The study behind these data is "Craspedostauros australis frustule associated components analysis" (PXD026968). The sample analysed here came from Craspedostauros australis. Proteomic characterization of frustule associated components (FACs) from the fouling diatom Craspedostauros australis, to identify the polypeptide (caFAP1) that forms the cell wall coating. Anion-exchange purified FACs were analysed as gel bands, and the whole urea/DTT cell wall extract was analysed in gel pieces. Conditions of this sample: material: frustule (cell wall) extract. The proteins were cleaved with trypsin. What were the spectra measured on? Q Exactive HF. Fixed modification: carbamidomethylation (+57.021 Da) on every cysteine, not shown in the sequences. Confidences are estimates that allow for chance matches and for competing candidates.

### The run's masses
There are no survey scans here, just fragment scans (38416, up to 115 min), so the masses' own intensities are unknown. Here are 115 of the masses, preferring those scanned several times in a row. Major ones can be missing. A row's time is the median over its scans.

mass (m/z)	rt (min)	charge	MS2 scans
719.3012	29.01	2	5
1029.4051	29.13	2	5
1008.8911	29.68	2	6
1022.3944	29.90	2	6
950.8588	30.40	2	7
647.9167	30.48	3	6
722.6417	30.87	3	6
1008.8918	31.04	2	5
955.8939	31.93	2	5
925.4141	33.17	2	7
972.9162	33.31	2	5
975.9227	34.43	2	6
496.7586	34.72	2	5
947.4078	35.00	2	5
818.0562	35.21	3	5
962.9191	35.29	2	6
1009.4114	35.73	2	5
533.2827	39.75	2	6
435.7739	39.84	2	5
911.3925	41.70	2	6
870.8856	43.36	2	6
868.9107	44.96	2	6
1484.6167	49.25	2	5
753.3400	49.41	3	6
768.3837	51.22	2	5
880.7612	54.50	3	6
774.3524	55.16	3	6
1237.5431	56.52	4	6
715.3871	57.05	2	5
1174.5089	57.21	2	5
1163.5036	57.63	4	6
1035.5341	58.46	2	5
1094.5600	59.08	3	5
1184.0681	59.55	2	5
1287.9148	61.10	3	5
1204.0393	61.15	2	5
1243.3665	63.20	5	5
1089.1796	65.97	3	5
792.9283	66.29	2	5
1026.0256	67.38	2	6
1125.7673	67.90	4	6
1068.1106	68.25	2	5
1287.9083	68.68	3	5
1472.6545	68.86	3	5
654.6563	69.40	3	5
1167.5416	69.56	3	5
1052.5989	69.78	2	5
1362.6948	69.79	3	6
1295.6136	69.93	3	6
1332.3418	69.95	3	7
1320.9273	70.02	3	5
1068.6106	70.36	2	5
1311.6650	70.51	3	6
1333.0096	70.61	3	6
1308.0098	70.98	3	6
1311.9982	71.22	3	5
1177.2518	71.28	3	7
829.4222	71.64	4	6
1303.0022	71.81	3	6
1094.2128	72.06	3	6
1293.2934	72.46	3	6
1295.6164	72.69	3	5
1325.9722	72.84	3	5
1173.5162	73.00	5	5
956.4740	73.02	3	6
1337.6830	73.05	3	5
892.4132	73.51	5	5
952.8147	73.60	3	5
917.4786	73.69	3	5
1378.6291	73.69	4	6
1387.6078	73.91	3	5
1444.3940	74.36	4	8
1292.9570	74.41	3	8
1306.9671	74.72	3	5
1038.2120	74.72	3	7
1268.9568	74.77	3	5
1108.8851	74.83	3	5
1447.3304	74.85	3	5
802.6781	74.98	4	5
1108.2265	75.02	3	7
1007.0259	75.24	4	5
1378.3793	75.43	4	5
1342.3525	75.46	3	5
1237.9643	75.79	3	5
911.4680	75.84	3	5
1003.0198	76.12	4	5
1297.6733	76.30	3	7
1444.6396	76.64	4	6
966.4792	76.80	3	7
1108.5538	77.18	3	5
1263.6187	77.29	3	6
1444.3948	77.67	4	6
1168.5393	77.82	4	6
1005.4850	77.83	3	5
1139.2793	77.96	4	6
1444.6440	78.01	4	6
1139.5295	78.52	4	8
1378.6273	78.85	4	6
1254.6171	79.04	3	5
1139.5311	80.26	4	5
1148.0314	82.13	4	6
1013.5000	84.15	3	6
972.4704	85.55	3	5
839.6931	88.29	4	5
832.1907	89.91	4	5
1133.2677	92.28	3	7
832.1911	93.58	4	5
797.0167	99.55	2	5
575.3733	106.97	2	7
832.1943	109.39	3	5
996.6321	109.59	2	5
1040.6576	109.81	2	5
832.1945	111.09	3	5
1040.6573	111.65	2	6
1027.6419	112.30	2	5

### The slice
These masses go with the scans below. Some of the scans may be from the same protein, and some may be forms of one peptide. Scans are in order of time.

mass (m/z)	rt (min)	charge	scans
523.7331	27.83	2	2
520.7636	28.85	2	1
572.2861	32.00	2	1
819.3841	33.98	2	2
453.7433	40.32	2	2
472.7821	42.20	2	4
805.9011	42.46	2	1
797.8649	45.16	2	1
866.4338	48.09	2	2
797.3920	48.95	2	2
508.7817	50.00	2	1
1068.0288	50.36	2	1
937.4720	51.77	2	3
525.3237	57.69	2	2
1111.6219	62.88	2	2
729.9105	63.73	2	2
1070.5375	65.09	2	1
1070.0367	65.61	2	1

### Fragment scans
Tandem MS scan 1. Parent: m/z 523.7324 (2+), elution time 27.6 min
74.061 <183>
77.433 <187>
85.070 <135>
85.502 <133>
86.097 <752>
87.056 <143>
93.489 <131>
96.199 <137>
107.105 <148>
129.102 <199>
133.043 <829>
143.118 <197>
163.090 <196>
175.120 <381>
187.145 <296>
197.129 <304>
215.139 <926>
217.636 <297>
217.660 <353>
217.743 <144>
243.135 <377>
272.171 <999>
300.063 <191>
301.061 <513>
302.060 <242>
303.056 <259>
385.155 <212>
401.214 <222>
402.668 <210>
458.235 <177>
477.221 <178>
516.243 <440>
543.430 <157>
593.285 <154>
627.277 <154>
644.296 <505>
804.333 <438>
Peptide: ELCQDEPR
How sure: high
Source protein: Uncharacterized protein (CAUS1442_LOCUS8520, A0A7R9WVX4)
Identified fragments: 86.097 (L/I immonium), 133.043 (C(cam) immonium), 175.120 (y1), 215.139 (a2), 243.135 (b2), 272.171 (y2), 385.155 (b3-H2O), 401.214 (y3), 402.668 (y6++), 516.243 (y4), 627.277 (y5-NH3), 644.296 (y5), 804.333 (y6)

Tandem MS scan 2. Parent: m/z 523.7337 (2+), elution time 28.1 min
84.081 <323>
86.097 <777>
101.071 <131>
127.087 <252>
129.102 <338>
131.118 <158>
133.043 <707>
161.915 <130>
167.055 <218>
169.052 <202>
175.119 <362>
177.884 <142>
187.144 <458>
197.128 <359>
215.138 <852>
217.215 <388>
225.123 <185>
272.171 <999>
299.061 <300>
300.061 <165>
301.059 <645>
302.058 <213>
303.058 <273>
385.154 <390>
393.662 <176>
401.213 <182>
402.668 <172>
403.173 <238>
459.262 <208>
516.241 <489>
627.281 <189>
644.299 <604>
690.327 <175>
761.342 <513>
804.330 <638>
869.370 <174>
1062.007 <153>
The same precursor as scan 1. The peaks in common include scan 1's y1, y2, y3, y4, y5, y6 and y6++.
Peptide: ELCQDEPR
How sure: high
Source protein: Uncharacterized protein (CAUS1442_LOCUS8520, A0A7R9WVX4)
Identified fragments: 86.097 (L/I immonium), 101.071 (Q immonium), 133.043 (C(cam) immonium), 175.119 (y1), 215.138 (a2), 225.123 (b2-H2O), 272.171 (y2), 385.154 (b3-H2O), 393.662 (y6-H2O++), 401.213 (y3), 402.668 (y6++), 516.241 (y4), 644.299 (y5), 804.330 (y6)

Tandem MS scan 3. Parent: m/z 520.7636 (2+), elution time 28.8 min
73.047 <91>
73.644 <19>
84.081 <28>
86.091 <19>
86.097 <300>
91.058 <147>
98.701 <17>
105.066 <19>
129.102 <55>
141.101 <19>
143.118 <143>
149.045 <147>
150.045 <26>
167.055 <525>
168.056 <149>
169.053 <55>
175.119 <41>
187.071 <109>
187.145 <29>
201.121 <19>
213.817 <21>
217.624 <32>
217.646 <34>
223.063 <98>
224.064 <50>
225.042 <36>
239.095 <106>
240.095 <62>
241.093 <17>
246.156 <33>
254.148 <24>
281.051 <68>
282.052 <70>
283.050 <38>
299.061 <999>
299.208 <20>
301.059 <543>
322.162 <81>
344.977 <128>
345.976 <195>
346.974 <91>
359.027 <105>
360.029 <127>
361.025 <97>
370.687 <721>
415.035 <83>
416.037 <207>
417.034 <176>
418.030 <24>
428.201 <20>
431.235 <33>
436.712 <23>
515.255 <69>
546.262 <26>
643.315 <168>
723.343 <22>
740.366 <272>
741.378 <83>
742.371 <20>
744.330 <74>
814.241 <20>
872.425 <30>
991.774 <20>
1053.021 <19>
Peptide: unassigned

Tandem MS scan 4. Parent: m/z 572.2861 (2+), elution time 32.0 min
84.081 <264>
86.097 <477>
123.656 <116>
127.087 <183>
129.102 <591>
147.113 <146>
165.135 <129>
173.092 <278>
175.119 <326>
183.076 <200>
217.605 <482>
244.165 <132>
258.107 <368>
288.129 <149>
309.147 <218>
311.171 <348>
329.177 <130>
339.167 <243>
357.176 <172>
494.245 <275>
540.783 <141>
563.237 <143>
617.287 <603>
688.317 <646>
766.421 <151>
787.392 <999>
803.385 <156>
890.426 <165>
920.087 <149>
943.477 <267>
Peptide: EAGVVAPDETR
How sure: fairly high
Source protein: Uncharacterized protein (CAUS1442_LOCUS10952, A0A7R9WXI7)
Identified fragments: 173.092 (a2), 175.119 (y1), 183.076 (b2-H2O), 258.107 (b3), 309.147 (y5++), 339.167 (b4-H2O), 357.176 (b4), 617.287 (y5), 688.317 (y6), 787.392 (y7), 943.477 (y9)

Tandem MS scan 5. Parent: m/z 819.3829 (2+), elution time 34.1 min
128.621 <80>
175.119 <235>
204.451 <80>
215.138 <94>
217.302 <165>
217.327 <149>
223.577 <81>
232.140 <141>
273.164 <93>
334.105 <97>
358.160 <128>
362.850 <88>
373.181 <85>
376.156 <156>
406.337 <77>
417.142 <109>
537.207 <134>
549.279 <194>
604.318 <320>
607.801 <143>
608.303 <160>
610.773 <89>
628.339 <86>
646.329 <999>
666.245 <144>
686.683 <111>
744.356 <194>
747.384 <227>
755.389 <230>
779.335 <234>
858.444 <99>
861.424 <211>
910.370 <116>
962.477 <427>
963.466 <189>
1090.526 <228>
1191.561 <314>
Peptide: IDM[Oxidation]ATQTNTPPGYGR
How sure: high
Source protein: Uncharacterized protein (CAUS1442_LOCUS8520, A0A7R9WVX4)
Identified fragments: 175.119 (y1), 232.140 (y2), 334.105 (internal DM[Oxidation]A), 376.156 (b3), 549.279 (y5), 646.329 (y6), 747.384 (y7), 861.424 (y8), 962.477 (y9), 1090.526 (y10), 1191.561 (y11)

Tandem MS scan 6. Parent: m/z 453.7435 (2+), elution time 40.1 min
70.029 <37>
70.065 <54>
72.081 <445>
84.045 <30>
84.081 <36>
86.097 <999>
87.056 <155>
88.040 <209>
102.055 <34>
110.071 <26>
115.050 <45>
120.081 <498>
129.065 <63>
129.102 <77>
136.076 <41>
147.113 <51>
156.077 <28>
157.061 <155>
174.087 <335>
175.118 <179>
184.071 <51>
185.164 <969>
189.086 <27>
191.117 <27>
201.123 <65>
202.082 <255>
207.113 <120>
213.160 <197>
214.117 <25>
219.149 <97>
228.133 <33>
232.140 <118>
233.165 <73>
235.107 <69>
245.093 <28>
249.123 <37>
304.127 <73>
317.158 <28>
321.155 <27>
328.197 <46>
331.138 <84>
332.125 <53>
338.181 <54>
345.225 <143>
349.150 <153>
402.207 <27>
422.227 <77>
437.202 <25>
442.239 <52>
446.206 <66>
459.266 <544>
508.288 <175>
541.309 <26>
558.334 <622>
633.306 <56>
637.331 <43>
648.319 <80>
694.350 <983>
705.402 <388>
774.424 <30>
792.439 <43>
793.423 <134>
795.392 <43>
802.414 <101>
Peptide: NSFVNIGR
How sure: high
Source protein: Uncharacterized protein (CAUS1442_LOCUS171, A0A7R9WMR7)
Identified fragments: 72.081 (V immonium), 86.097 (L/I immonium), 87.056 (a1), 120.081 (F immonium), 174.087 (a2), 175.118 (y1), 184.071 (b2-H2O), 202.082 (b2), 207.113 (internal SF-CO), 214.117 (internal VN), 228.133 (internal NI), 232.140 (y2), 235.107 (internal SF), 321.155 (a3), 328.197 (y3-NH3), 331.138 (b3-H2O), 332.125 (b3-NH3), 345.225 (y3), 349.150 (b3), 442.239 (y4-NH3), 459.266 (y4), 541.309 (y5-NH3), 558.334 (y5), 705.402 (y6), 774.424 (y7-H2O), 792.439 (y7)

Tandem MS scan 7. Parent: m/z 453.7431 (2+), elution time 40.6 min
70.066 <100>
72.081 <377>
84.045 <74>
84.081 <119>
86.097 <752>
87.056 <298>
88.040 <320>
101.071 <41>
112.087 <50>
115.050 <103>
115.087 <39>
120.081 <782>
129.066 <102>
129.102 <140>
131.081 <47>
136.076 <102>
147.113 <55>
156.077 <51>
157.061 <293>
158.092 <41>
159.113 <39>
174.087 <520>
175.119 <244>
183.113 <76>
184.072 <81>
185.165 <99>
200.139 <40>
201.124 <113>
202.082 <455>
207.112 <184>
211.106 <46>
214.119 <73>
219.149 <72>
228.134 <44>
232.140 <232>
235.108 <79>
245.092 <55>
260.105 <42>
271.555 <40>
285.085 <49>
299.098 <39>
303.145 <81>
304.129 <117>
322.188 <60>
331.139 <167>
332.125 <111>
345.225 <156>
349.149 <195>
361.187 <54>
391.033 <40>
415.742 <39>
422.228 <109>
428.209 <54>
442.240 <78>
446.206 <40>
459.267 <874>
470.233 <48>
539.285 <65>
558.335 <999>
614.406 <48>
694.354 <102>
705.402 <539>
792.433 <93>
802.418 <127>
Same precursor as scan 6. The peaks in common include that scan's b3, y1, y2, y3, y4, y5, y6 and y7.
Peptide: NSFVNIGR
How sure: high
Source protein: Uncharacterized protein (CAUS1442_LOCUS171, A0A7R9WMR7)
Identified fragments: 72.081 (V immonium), 86.097 (L/I immonium), 87.056 (a1), 112.087 (R-NH3 immonium), 120.081 (F immonium), 158.092 (y1-NH3), 174.087 (a2), 175.119 (y1), 184.072 (b2-H2O), 200.139 (internal NI-CO), 202.082 (b2), 207.112 (internal SF-CO), 214.119 (internal VN), 228.134 (internal NI), 232.140 (y2), 235.108 (internal SF), 331.139 (b3-H2O), 332.125 (b3-NH3), 345.225 (y3), 349.149 (b3), 361.187 (internal FVN), 442.240 (y4-NH3), 459.267 (y4), 558.335 (y5), 705.402 (y6), 792.433 (y7)

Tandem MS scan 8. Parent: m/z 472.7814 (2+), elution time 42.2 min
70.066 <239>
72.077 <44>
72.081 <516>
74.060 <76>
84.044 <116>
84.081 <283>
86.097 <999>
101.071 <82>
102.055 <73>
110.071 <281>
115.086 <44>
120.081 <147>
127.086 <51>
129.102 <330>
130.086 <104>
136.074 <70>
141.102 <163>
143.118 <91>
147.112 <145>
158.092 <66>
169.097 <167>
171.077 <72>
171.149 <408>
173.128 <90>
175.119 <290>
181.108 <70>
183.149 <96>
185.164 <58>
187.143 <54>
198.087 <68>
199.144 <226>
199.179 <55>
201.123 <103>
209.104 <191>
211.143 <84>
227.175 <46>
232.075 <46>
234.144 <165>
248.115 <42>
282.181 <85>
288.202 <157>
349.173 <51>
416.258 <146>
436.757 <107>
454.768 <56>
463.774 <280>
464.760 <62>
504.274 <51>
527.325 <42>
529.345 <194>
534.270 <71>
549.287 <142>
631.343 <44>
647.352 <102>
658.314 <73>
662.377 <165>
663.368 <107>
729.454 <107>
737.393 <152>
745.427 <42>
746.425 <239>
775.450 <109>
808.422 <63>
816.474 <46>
Peptide: APIISLDSK isolated at M+1
How sure: high
Source protein: UTP--glucose-1-phosphate uridylyltransferase (CAUS1442_LOCUS5151, A0A7R9WT87)
Identified fragments: 70.066 (P immonium), 84.081 (K-NH3 immonium), 86.097 (L/I immonium), 129.102 (y1-H2O), 130.086 (y1-NH3), 141.102 (a2), 147.112 (y1), 169.097 (b2), 234.144 (y2), 282.181 (b3), 349.173 (y3), 436.757 (y8++), 549.287 (y5), 662.377 (y6), 775.450 (y7)

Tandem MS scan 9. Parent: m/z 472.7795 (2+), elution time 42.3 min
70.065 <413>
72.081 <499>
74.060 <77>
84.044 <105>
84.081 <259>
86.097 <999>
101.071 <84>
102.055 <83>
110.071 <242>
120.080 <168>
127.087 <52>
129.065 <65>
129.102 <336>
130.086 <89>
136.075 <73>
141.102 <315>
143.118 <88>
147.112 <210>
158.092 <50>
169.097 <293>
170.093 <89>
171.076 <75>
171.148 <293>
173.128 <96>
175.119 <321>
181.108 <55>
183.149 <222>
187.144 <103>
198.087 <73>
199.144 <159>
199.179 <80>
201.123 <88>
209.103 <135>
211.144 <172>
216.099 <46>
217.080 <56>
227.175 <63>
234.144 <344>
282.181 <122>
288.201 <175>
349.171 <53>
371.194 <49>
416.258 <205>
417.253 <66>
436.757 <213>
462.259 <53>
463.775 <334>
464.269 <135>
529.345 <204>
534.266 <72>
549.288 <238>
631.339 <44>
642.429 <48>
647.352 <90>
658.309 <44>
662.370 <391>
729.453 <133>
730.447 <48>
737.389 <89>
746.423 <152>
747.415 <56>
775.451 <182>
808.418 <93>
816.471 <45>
Peptide: APIISLDSK isolated at M+1
How sure: high
Source protein: UTP--glucose-1-phosphate uridylyltransferase (CAUS1442_LOCUS5151, A0A7R9WT87)
Identified fragments: 70.065 (P immonium), 84.081 (K-NH3 immonium), 86.097 (L/I immonium), 129.102 (y1-H2O), 130.086 (y1-NH3), 141.102 (a2), 147.112 (y1), 169.097 (b2), 234.144 (y2), 282.181 (b3), 349.171 (y3), 436.757 (y8++), 462.259 (y4), 549.288 (y5), 662.370 (y6), 775.451 (y7)

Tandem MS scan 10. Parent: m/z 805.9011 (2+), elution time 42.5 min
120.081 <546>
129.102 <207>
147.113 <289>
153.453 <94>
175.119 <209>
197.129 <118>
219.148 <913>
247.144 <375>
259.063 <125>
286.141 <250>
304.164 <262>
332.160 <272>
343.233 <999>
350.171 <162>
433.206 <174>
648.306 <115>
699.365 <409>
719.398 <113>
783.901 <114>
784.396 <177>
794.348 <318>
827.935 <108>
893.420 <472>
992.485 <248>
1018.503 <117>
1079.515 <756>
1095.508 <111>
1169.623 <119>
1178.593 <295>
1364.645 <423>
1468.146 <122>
Peptide: FVGEVSVVNTSDETK
How sure: high
Source protein: Alpha-D-phosphohexomutase alpha/beta/alpha domain-containing protein (CAUS1442_LOCUS5150, A0A7R9WS55)
Identified fragments: 120.081 (F immonium), 129.102 (y1-H2O), 147.113 (y1), 219.148 (a2), 247.144 (b2), 286.141 (internal VGE), 304.164 (b3), 433.206 (b4), 794.348 (y7), 893.420 (y8), 992.485 (y9), 1079.515 (y10), 1178.593 (y11), 1364.645 (y13)

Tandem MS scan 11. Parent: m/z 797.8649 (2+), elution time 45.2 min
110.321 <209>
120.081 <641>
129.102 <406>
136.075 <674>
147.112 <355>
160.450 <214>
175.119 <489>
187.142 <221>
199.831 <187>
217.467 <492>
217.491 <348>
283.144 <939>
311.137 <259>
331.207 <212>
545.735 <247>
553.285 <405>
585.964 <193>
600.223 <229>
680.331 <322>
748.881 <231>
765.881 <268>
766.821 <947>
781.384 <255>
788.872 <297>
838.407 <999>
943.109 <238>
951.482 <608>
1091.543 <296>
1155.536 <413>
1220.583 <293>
Peptide: FYEGM[Oxidation]LGTGYEGVR
How sure: high
Source protein: CobN/magnesium chelatase domain-containing protein (CAUS1442_LOCUS5065, A0A7R9WRJ5)
Identified fragments: 120.081 (F immonium), 136.075 (Y immonium), 175.119 (y1), 283.144 (a2), 311.137 (b2), 331.207 (y3), 680.331 (y6), 781.384 (y7), 788.872 (p-H2O++), 838.407 (y8), 951.482 (y9), 1091.543 (y11-CH4SO), 1155.536 (y11), 1220.583 (y12-CH4SO)

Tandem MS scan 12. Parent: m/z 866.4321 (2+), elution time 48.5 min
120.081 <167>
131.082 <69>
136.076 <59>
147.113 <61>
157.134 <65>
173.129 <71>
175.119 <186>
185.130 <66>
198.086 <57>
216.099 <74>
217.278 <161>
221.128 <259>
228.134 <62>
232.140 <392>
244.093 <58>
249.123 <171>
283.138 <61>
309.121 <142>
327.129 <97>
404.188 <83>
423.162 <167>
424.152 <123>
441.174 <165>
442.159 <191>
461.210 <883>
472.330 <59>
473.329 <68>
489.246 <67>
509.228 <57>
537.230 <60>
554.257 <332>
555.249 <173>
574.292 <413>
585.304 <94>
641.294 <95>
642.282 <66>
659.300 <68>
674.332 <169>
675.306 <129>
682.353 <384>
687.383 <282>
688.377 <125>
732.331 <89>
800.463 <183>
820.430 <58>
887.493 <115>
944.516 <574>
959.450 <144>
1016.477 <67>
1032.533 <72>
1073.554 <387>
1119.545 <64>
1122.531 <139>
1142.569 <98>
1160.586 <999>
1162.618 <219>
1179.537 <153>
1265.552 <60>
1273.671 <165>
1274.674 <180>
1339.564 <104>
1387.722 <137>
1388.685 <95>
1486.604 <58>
Peptide: EGGTNLSEGSLLIGGDGR
How sure: high
Source protein: Alpha-D-phosphohexomutase alpha/beta/alpha domain-containing protein (CAUS1442_LOCUS5150, A0A7R9WS55)
Identified fragments: 175.119 (y1), 216.099 (a3), 228.134 (internal NL), 232.140 (y2), 244.093 (b3), 327.129 (b4-H2O), 404.188 (y4), 441.174 (b5-H2O), 442.159 (b5-NH3), 461.210 (y5), 554.257 (b6-H2O), 555.249 (b6-NH3), 574.292 (y6), 641.294 (b7-H2O), 642.282 (b7-NH3), 659.300 (b7), 687.383 (y7), 800.463 (y8), 887.493 (y9), 944.516 (y10), 1073.554 (y11), 1142.569 (y12-H2O), 1160.586 (y12), 1273.671 (y13), 1274.674 (y13 isotope), 1387.722 (y14)

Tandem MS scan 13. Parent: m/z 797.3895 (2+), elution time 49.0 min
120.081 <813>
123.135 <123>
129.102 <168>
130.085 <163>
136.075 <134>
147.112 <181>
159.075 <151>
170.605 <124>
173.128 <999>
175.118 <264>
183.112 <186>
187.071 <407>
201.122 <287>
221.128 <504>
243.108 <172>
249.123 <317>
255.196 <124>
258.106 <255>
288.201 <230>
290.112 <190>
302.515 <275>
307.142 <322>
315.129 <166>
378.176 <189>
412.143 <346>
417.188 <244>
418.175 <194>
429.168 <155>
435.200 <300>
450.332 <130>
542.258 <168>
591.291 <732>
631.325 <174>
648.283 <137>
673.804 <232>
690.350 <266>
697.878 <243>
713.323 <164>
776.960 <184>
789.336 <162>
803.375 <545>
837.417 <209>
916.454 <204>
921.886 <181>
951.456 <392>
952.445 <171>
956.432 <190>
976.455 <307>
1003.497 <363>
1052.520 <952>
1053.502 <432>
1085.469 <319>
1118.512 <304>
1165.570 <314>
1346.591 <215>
Peptide: DAAGNITNFVGVQCK
How sure: high
Source protein: LOV domain-containing protein (CAUS1442_LOCUS6934, A0A7R9WT84)
Identified fragments: 120.081 (F immonium), 129.102 (y1-H2O), 130.085 (y1-NH3), 147.112 (y1), 159.075 (a2), 187.071 (b2), 243.108 (internal AGN), 258.106 (b3), 290.112 (y2-NH3), 307.142 (y2), 315.129 (b4), 412.143 (b5-NH3), 417.188 (y3-H2O), 418.175 (y3-NH3), 429.168 (b5), 435.200 (y3), 542.258 (b6), 591.291 (y5), 631.325 (y11-H2O++), 690.350 (y6), 837.417 (y7), 951.456 (y8), 1003.497 (b10), 1052.520 (y9)

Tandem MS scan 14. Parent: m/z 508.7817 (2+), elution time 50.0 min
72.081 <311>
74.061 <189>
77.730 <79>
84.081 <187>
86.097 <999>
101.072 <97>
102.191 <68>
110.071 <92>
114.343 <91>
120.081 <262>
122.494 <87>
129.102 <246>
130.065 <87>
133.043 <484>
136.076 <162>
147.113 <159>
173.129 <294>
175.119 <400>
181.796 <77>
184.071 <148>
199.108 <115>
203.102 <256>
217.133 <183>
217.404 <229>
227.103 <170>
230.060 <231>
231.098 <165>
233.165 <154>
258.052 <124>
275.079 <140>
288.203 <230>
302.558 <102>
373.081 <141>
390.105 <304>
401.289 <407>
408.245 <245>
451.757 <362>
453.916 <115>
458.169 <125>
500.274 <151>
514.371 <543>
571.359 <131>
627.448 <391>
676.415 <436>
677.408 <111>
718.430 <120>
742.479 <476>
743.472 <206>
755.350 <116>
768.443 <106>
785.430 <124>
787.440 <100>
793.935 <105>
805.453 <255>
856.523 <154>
Peptide: CNDLLLLR
How sure: high
Source protein: UTP--glucose-1-phosphate uridylyltransferase (CAUS1442_LOCUS5151, A0A7R9WT87)
Identified fragments: 86.097 (L/I immonium), 133.043 (a1), 175.119 (y1), 258.052 (b2-NH3), 275.079 (b2), 288.203 (y2), 373.081 (b3-NH3), 390.105 (b3), 401.289 (y3), 500.274 (p-NH3++), 514.371 (y4), 627.448 (y5), 742.479 (y6), 856.523 (y7)

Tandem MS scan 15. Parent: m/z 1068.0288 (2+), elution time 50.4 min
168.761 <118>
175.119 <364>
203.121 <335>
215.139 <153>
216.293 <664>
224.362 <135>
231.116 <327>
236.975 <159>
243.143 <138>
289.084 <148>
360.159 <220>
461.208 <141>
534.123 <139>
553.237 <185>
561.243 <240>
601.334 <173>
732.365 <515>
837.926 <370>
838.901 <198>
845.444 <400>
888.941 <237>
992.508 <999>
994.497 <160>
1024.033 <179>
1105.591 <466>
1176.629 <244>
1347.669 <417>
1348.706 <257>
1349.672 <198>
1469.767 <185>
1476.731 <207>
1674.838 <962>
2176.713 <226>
Peptide: VMETPTEGNAIFIQESNVR
How sure: high
Source protein: Uncharacterized protein (CAUS1442_LOCUS6215, A0A7R9WU95)
Identified fragments: 175.119 (y1), 203.121 (a2), 231.116 (b2), 360.159 (b3), 461.208 (b4), 732.365 (y6), 837.926 (y15++), 845.444 (y7), 992.508 (y8), 1105.591 (y9), 1176.629 (y10), 1476.731 (y13), 1674.838 (y15)

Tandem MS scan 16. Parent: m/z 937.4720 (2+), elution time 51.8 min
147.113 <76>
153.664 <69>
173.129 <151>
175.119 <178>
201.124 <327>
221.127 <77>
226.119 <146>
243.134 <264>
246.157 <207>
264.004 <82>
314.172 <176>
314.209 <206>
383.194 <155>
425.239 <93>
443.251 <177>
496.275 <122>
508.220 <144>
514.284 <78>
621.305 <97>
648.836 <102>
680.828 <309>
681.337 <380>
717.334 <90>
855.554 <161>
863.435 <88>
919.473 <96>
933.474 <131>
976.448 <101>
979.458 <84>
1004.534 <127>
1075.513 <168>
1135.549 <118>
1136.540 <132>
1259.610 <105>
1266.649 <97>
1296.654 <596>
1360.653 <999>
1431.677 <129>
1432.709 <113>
Peptide: SLLEAPQSDAQLIM[Oxidation]DAR
How sure: high
Source protein: Protein transport protein SEC23 (CAUS1442_LOCUS7287, A0A7R9WTR0)
Identified fragments: 173.129 (a2), 175.119 (y1), 201.124 (b2), 226.119 (internal PQ), 243.134 (internal LE), 246.157 (y2), 314.172 (internal LEA), 314.209 (b3), 425.239 (b4-H2O), 443.251 (b4), 496.275 (b5-H2O), 508.220 (y4), 514.284 (b5), 621.305 (y5), 648.836 (y12-CH4SO++), 680.828 (y12++), 933.474 (y8), 1135.549 (y10), 1296.654 (y12-CH4SO), 1360.653 (y12), 1431.677 (y13)

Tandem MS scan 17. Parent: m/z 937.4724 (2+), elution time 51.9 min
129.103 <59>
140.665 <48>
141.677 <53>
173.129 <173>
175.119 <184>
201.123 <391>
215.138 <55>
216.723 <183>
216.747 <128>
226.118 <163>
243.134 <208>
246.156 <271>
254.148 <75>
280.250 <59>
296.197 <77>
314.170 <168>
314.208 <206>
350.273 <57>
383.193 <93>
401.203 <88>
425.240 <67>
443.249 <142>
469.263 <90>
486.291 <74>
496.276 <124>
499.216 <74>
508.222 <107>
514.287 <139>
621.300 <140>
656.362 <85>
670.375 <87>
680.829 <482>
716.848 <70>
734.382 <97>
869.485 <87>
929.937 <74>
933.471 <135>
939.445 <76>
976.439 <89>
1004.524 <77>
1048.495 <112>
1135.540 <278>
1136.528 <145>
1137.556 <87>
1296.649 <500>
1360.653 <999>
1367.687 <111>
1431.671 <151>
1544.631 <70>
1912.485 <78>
Same precursor as scan 16 and at about the same time. Recurring here: scan 16's y1, y2, y4, y5, y8, y10, y12 and y12++.
Peptide: SLLEAPQSDAQLIM[Oxidation]DAR
How sure: high
Source protein: Protein transport protein SEC23 (CAUS1442_LOCUS7287, A0A7R9WTR0)
Identified fragments: 173.129 (a2), 175.119 (y1), 201.123 (b2), 215.138 (internal LE-CO), 226.118 (internal PQ), 243.134 (internal LE), 246.156 (y2), 296.197 (b3-H2O), 314.170 (internal LEA), 314.208 (b3), 425.240 (b4-H2O), 443.249 (b4), 486.291 (a5), 496.276 (b5-H2O), 499.216 (internal PQSDA), 508.222 (y4), 514.287 (b5), 621.300 (y5), 680.829 (y12++), 734.382 (y6), 869.485 (y8-CH4SO), 933.471 (y8), 1135.540 (y10), 1296.649 (y12-CH4SO), 1360.653 (y12), 1367.687 (y13-CH4SO)

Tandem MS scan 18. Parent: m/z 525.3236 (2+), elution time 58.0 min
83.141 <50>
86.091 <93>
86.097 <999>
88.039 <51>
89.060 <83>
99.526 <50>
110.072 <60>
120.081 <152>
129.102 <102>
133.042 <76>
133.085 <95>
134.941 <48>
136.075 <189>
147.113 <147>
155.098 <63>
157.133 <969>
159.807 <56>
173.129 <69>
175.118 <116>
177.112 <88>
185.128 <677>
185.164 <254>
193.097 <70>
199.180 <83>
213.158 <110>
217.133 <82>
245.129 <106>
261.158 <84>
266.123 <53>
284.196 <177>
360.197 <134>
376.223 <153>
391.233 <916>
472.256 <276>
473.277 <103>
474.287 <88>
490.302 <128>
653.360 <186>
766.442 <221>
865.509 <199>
Peptide: AIVLYVPFK
How sure: high
Source protein: 40S ribosomal protein S7 (CAUS1442_LOCUS8914, A0A6T6H372)
Identified fragments: 86.097 (L/I immonium), 120.081 (F immonium), 129.102 (y1-H2O), 136.075 (Y immonium), 147.113 (y1), 157.133 (a2), 185.128 (b2), 185.164 (internal IV-CO), 213.158 (internal IV), 217.133 (internal PF-CO), 245.129 (internal PF), 284.196 (b3), 376.223 (internal VLY), 391.233 (y3), 473.277 (y4-NH3), 490.302 (y4), 653.360 (y5), 766.442 (y6), 865.509 (y7)

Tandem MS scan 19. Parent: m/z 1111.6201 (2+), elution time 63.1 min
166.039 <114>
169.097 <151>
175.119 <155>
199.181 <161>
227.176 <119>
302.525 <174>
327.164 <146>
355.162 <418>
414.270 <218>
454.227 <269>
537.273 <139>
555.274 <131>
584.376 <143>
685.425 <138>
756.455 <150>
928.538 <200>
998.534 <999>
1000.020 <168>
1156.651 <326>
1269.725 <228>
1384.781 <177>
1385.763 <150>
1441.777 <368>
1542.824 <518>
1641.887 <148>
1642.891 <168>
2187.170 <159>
Peptide: LIPAGEVTGDLDLTAATGLGPLK
How sure: high
Source protein: Alpha-D-phosphohexomutase alpha/beta/alpha domain-containing protein (CAUS1442_LOCUS5150, A0A7R9WS55)
Identified fragments: 169.097 (internal PA), 199.181 (a2), 227.176 (b2), 355.162 (internal PAGE), 414.270 (y4), 454.227 (internal PAGEV), 555.274 (internal PAGEVT), 584.376 (y6), 685.425 (y7), 756.455 (y8), 928.538 (y10), 998.534 (y21++), 1156.651 (y12), 1269.725 (y13), 1384.781 (y14), 1441.777 (y15), 1542.824 (y16), 1641.887 (y17), 1642.891 (y17 isotope)

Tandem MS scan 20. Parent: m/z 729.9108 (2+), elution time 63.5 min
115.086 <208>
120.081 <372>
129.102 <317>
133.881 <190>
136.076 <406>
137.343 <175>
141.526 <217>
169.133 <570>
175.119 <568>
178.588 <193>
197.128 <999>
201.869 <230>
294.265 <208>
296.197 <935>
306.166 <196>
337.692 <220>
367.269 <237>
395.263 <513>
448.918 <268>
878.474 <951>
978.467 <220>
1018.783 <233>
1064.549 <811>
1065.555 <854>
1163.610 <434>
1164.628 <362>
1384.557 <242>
Peptide: VPVVWGGEFSLLR
How sure: fairly high
Source protein: Uncharacterized protein (CAUS1442_LOCUS8520, A0A7R9WVX4)
Identified fragments: 120.081 (F immonium), 169.133 (a2), 175.119 (y1), 197.128 (b2), 296.197 (b3), 367.269 (a4), 395.263 (b4), 878.474 (y8), 1064.549 (y9), 1065.555 (y9 isotope), 1163.610 (y10)

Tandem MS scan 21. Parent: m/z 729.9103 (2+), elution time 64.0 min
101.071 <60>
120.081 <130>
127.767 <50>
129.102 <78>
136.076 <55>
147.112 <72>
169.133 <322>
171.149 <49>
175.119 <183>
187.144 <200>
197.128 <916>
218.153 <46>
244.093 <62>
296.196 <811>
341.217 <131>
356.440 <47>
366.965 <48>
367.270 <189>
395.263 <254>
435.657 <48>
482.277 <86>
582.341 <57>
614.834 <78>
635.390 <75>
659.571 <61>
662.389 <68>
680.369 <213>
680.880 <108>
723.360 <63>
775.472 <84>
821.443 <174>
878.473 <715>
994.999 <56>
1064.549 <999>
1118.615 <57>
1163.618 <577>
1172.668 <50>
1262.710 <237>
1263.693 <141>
Same precursor as scan 20. The peaks in common include scan 20's b2, b3, b4, y1, y8, y9 and y10.
Peptide: VPVVWGGEFSLLR
How sure: high
Source protein: Uncharacterized protein (CAUS1442_LOCUS8520, A0A7R9WVX4)
Identified fragments: 120.081 (F immonium), 169.133 (a2), 175.119 (y1), 197.128 (b2), 244.093 (internal GGE), 296.196 (b3), 367.270 (a4), 395.263 (b4), 482.277 (internal PVVW), 635.390 (y5), 680.369 (y12++), 821.443 (y7), 878.473 (y8), 1064.549 (y9), 1163.618 (y10), 1262.710 (y11)

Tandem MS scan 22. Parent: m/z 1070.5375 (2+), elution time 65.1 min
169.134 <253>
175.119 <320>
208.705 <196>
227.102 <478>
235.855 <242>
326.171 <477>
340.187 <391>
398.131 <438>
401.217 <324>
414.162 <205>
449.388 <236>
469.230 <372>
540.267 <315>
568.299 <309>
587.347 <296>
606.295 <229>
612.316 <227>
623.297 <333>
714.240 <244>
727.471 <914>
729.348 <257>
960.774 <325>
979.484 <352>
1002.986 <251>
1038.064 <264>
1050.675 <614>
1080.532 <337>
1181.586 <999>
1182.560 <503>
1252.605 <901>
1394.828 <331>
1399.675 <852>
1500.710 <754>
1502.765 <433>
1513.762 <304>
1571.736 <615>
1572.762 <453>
Peptide: VPELEATFATTYNDLVAER isolated at M+1
How sure: high
Source protein: Uncharacterized protein (CAUS1442_LOCUS1577, A0A7R9ZIE9)
Identified fragments: 169.134 (a2), 175.119 (y1), 326.171 (b3), 340.187 (internal PEL), 469.230 (internal PELE), 540.267 (internal PELEA), 568.299 (b5), 587.347 (y5), 979.484 (y8), 1080.532 (y9), 1181.586 (y10), 1252.605 (y11), 1399.675 (y12), 1500.710 (y13)

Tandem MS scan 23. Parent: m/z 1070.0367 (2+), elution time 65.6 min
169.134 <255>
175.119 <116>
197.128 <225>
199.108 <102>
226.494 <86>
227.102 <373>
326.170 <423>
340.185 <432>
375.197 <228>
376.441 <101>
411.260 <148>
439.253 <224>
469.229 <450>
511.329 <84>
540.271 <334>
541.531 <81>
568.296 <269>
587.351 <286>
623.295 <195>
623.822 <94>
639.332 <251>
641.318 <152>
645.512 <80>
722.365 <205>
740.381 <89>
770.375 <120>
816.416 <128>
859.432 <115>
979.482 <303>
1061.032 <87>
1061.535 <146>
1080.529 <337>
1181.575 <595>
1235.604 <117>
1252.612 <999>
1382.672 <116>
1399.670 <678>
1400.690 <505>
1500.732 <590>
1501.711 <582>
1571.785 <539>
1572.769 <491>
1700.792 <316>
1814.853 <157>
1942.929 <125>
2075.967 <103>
Peptide: VPELEATFATTYNDLVAER
How sure: high
Source protein: Uncharacterized protein (CAUS1442_LOCUS1577, A0A7R9ZIE9)
Identified fragments: 169.134 (a2), 175.119 (y1), 197.128 (b2), 199.108 (internal PE-CO), 227.102 (internal PE), 326.170 (b3), 340.185 (internal PEL), 375.197 (y3), 411.260 (a4), 439.253 (b4), 469.229 (internal PELE), 568.296 (b5), 587.351 (y5), 639.332 (b6), 722.365 (b7-H2O), 740.381 (b7), 816.416 (y7), 979.482 (y8), 1061.032 (p-H2O++), 1061.535 (p-H2O++ isotope), 1080.529 (y9), 1181.575 (y10), 1235.604 (y11-NH3), 1252.612 (y11), 1382.672 (y12-NH3), 1399.670 (y12), 1500.732 (y13), 1571.785 (y14), 1700.792 (y15), 1942.929 (y17)

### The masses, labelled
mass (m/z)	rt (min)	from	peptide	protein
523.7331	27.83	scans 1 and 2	ELCQDEPR	Uncharacterized protein (A0A7R9WVX4)
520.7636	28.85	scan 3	unassigned	-
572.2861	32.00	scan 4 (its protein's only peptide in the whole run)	EAGVVAPDETR	Uncharacterized protein (A0A7R9WXI7) (rests on one peptide)
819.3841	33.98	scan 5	IDM[Oxidation]ATQTNTPPGYGR	Uncharacterized protein (A0A7R9WVX4)
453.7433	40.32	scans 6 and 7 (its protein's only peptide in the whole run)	NSFVNIGR	Uncharacterized protein (A0A7R9WMR7) (rests on one peptide)
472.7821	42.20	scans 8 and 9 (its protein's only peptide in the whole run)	APIISLDSK isolated at M+1	UTP--glucose-1-phosphate uridylyltransferase (A0A7R9WT87) (rests on one peptide)
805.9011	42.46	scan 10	FVGEVSVVNTSDETK	Alpha-D-phosphohexomutase alpha/beta/alpha domain-containing protein (A0A7R9WS55)
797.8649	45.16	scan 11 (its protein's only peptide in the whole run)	FYEGM[Oxidation]LGTGYEGVR	CobN/magnesium chelatase domain-containing protein (A0A7R9WRJ5) (rests on one peptide)
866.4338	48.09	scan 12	EGGTNLSEGSLLIGGDGR	Alpha-D-phosphohexomutase alpha/beta/alpha domain-containing protein (A0A7R9WS55)
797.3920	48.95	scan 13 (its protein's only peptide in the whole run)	DAAGNITNFVGVQCK	LOV domain-containing protein (A0A7R9WT84) (rests on one peptide)
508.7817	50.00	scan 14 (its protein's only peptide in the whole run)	CNDLLLLR	UTP--glucose-1-phosphate uridylyltransferase (A0A7R9WT87) (rests on one peptide)
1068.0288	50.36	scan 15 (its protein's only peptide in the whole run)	VMETPTEGNAIFIQESNVR	Uncharacterized protein (A0A7R9WU95) (rests on one peptide)
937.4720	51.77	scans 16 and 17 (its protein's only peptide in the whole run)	SLLEAPQSDAQLIM[Oxidation]DAR	Protein transport protein SEC23 (A0A7R9WTR0) (rests on one peptide)
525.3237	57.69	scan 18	AIVLYVPFK	40S ribosomal protein S7 (A0A6T6H372)
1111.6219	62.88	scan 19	LIPAGEVTGDLDLTAATGLGPLK	Alpha-D-phosphohexomutase alpha/beta/alpha domain-containing protein (A0A7R9WS55)
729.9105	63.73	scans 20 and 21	VPVVWGGEFSLLR	Uncharacterized protein (A0A7R9WVX4)
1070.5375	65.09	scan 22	VPELEATFATTYNDLVAER isolated at M+1	Uncharacterized protein (A0A7R9ZIE9)
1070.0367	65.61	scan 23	VPELEATFATTYNDLVAER	Uncharacterized protein (A0A7R9ZIE9)

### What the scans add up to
- Scans 1, 2, 5, 20 and 21: 3 peptides of Uncharacterized protein (CAUS1442_LOCUS8520, A0A7R9WVX4). These scans cover residues 4-18, 148-160 and 207-214 of its 669 residues.
- Scans 8, 9 and 14: 2 peptides of UTP--glucose-1-phosphate uridylyltransferase (CAUS1442_LOCUS5151, A0A7R9WT87). These scans cover residues 57-64 and 85-93 of its 106 residues.
- Scans 10, 12 and 19: 3 peptides of Alpha-D-phosphohexomutase alpha/beta/alpha domain-containing protein (CAUS1442_LOCUS5150, A0A7R9WS55). These scans cover residues 27-64 and 109-126 of its 131 residues.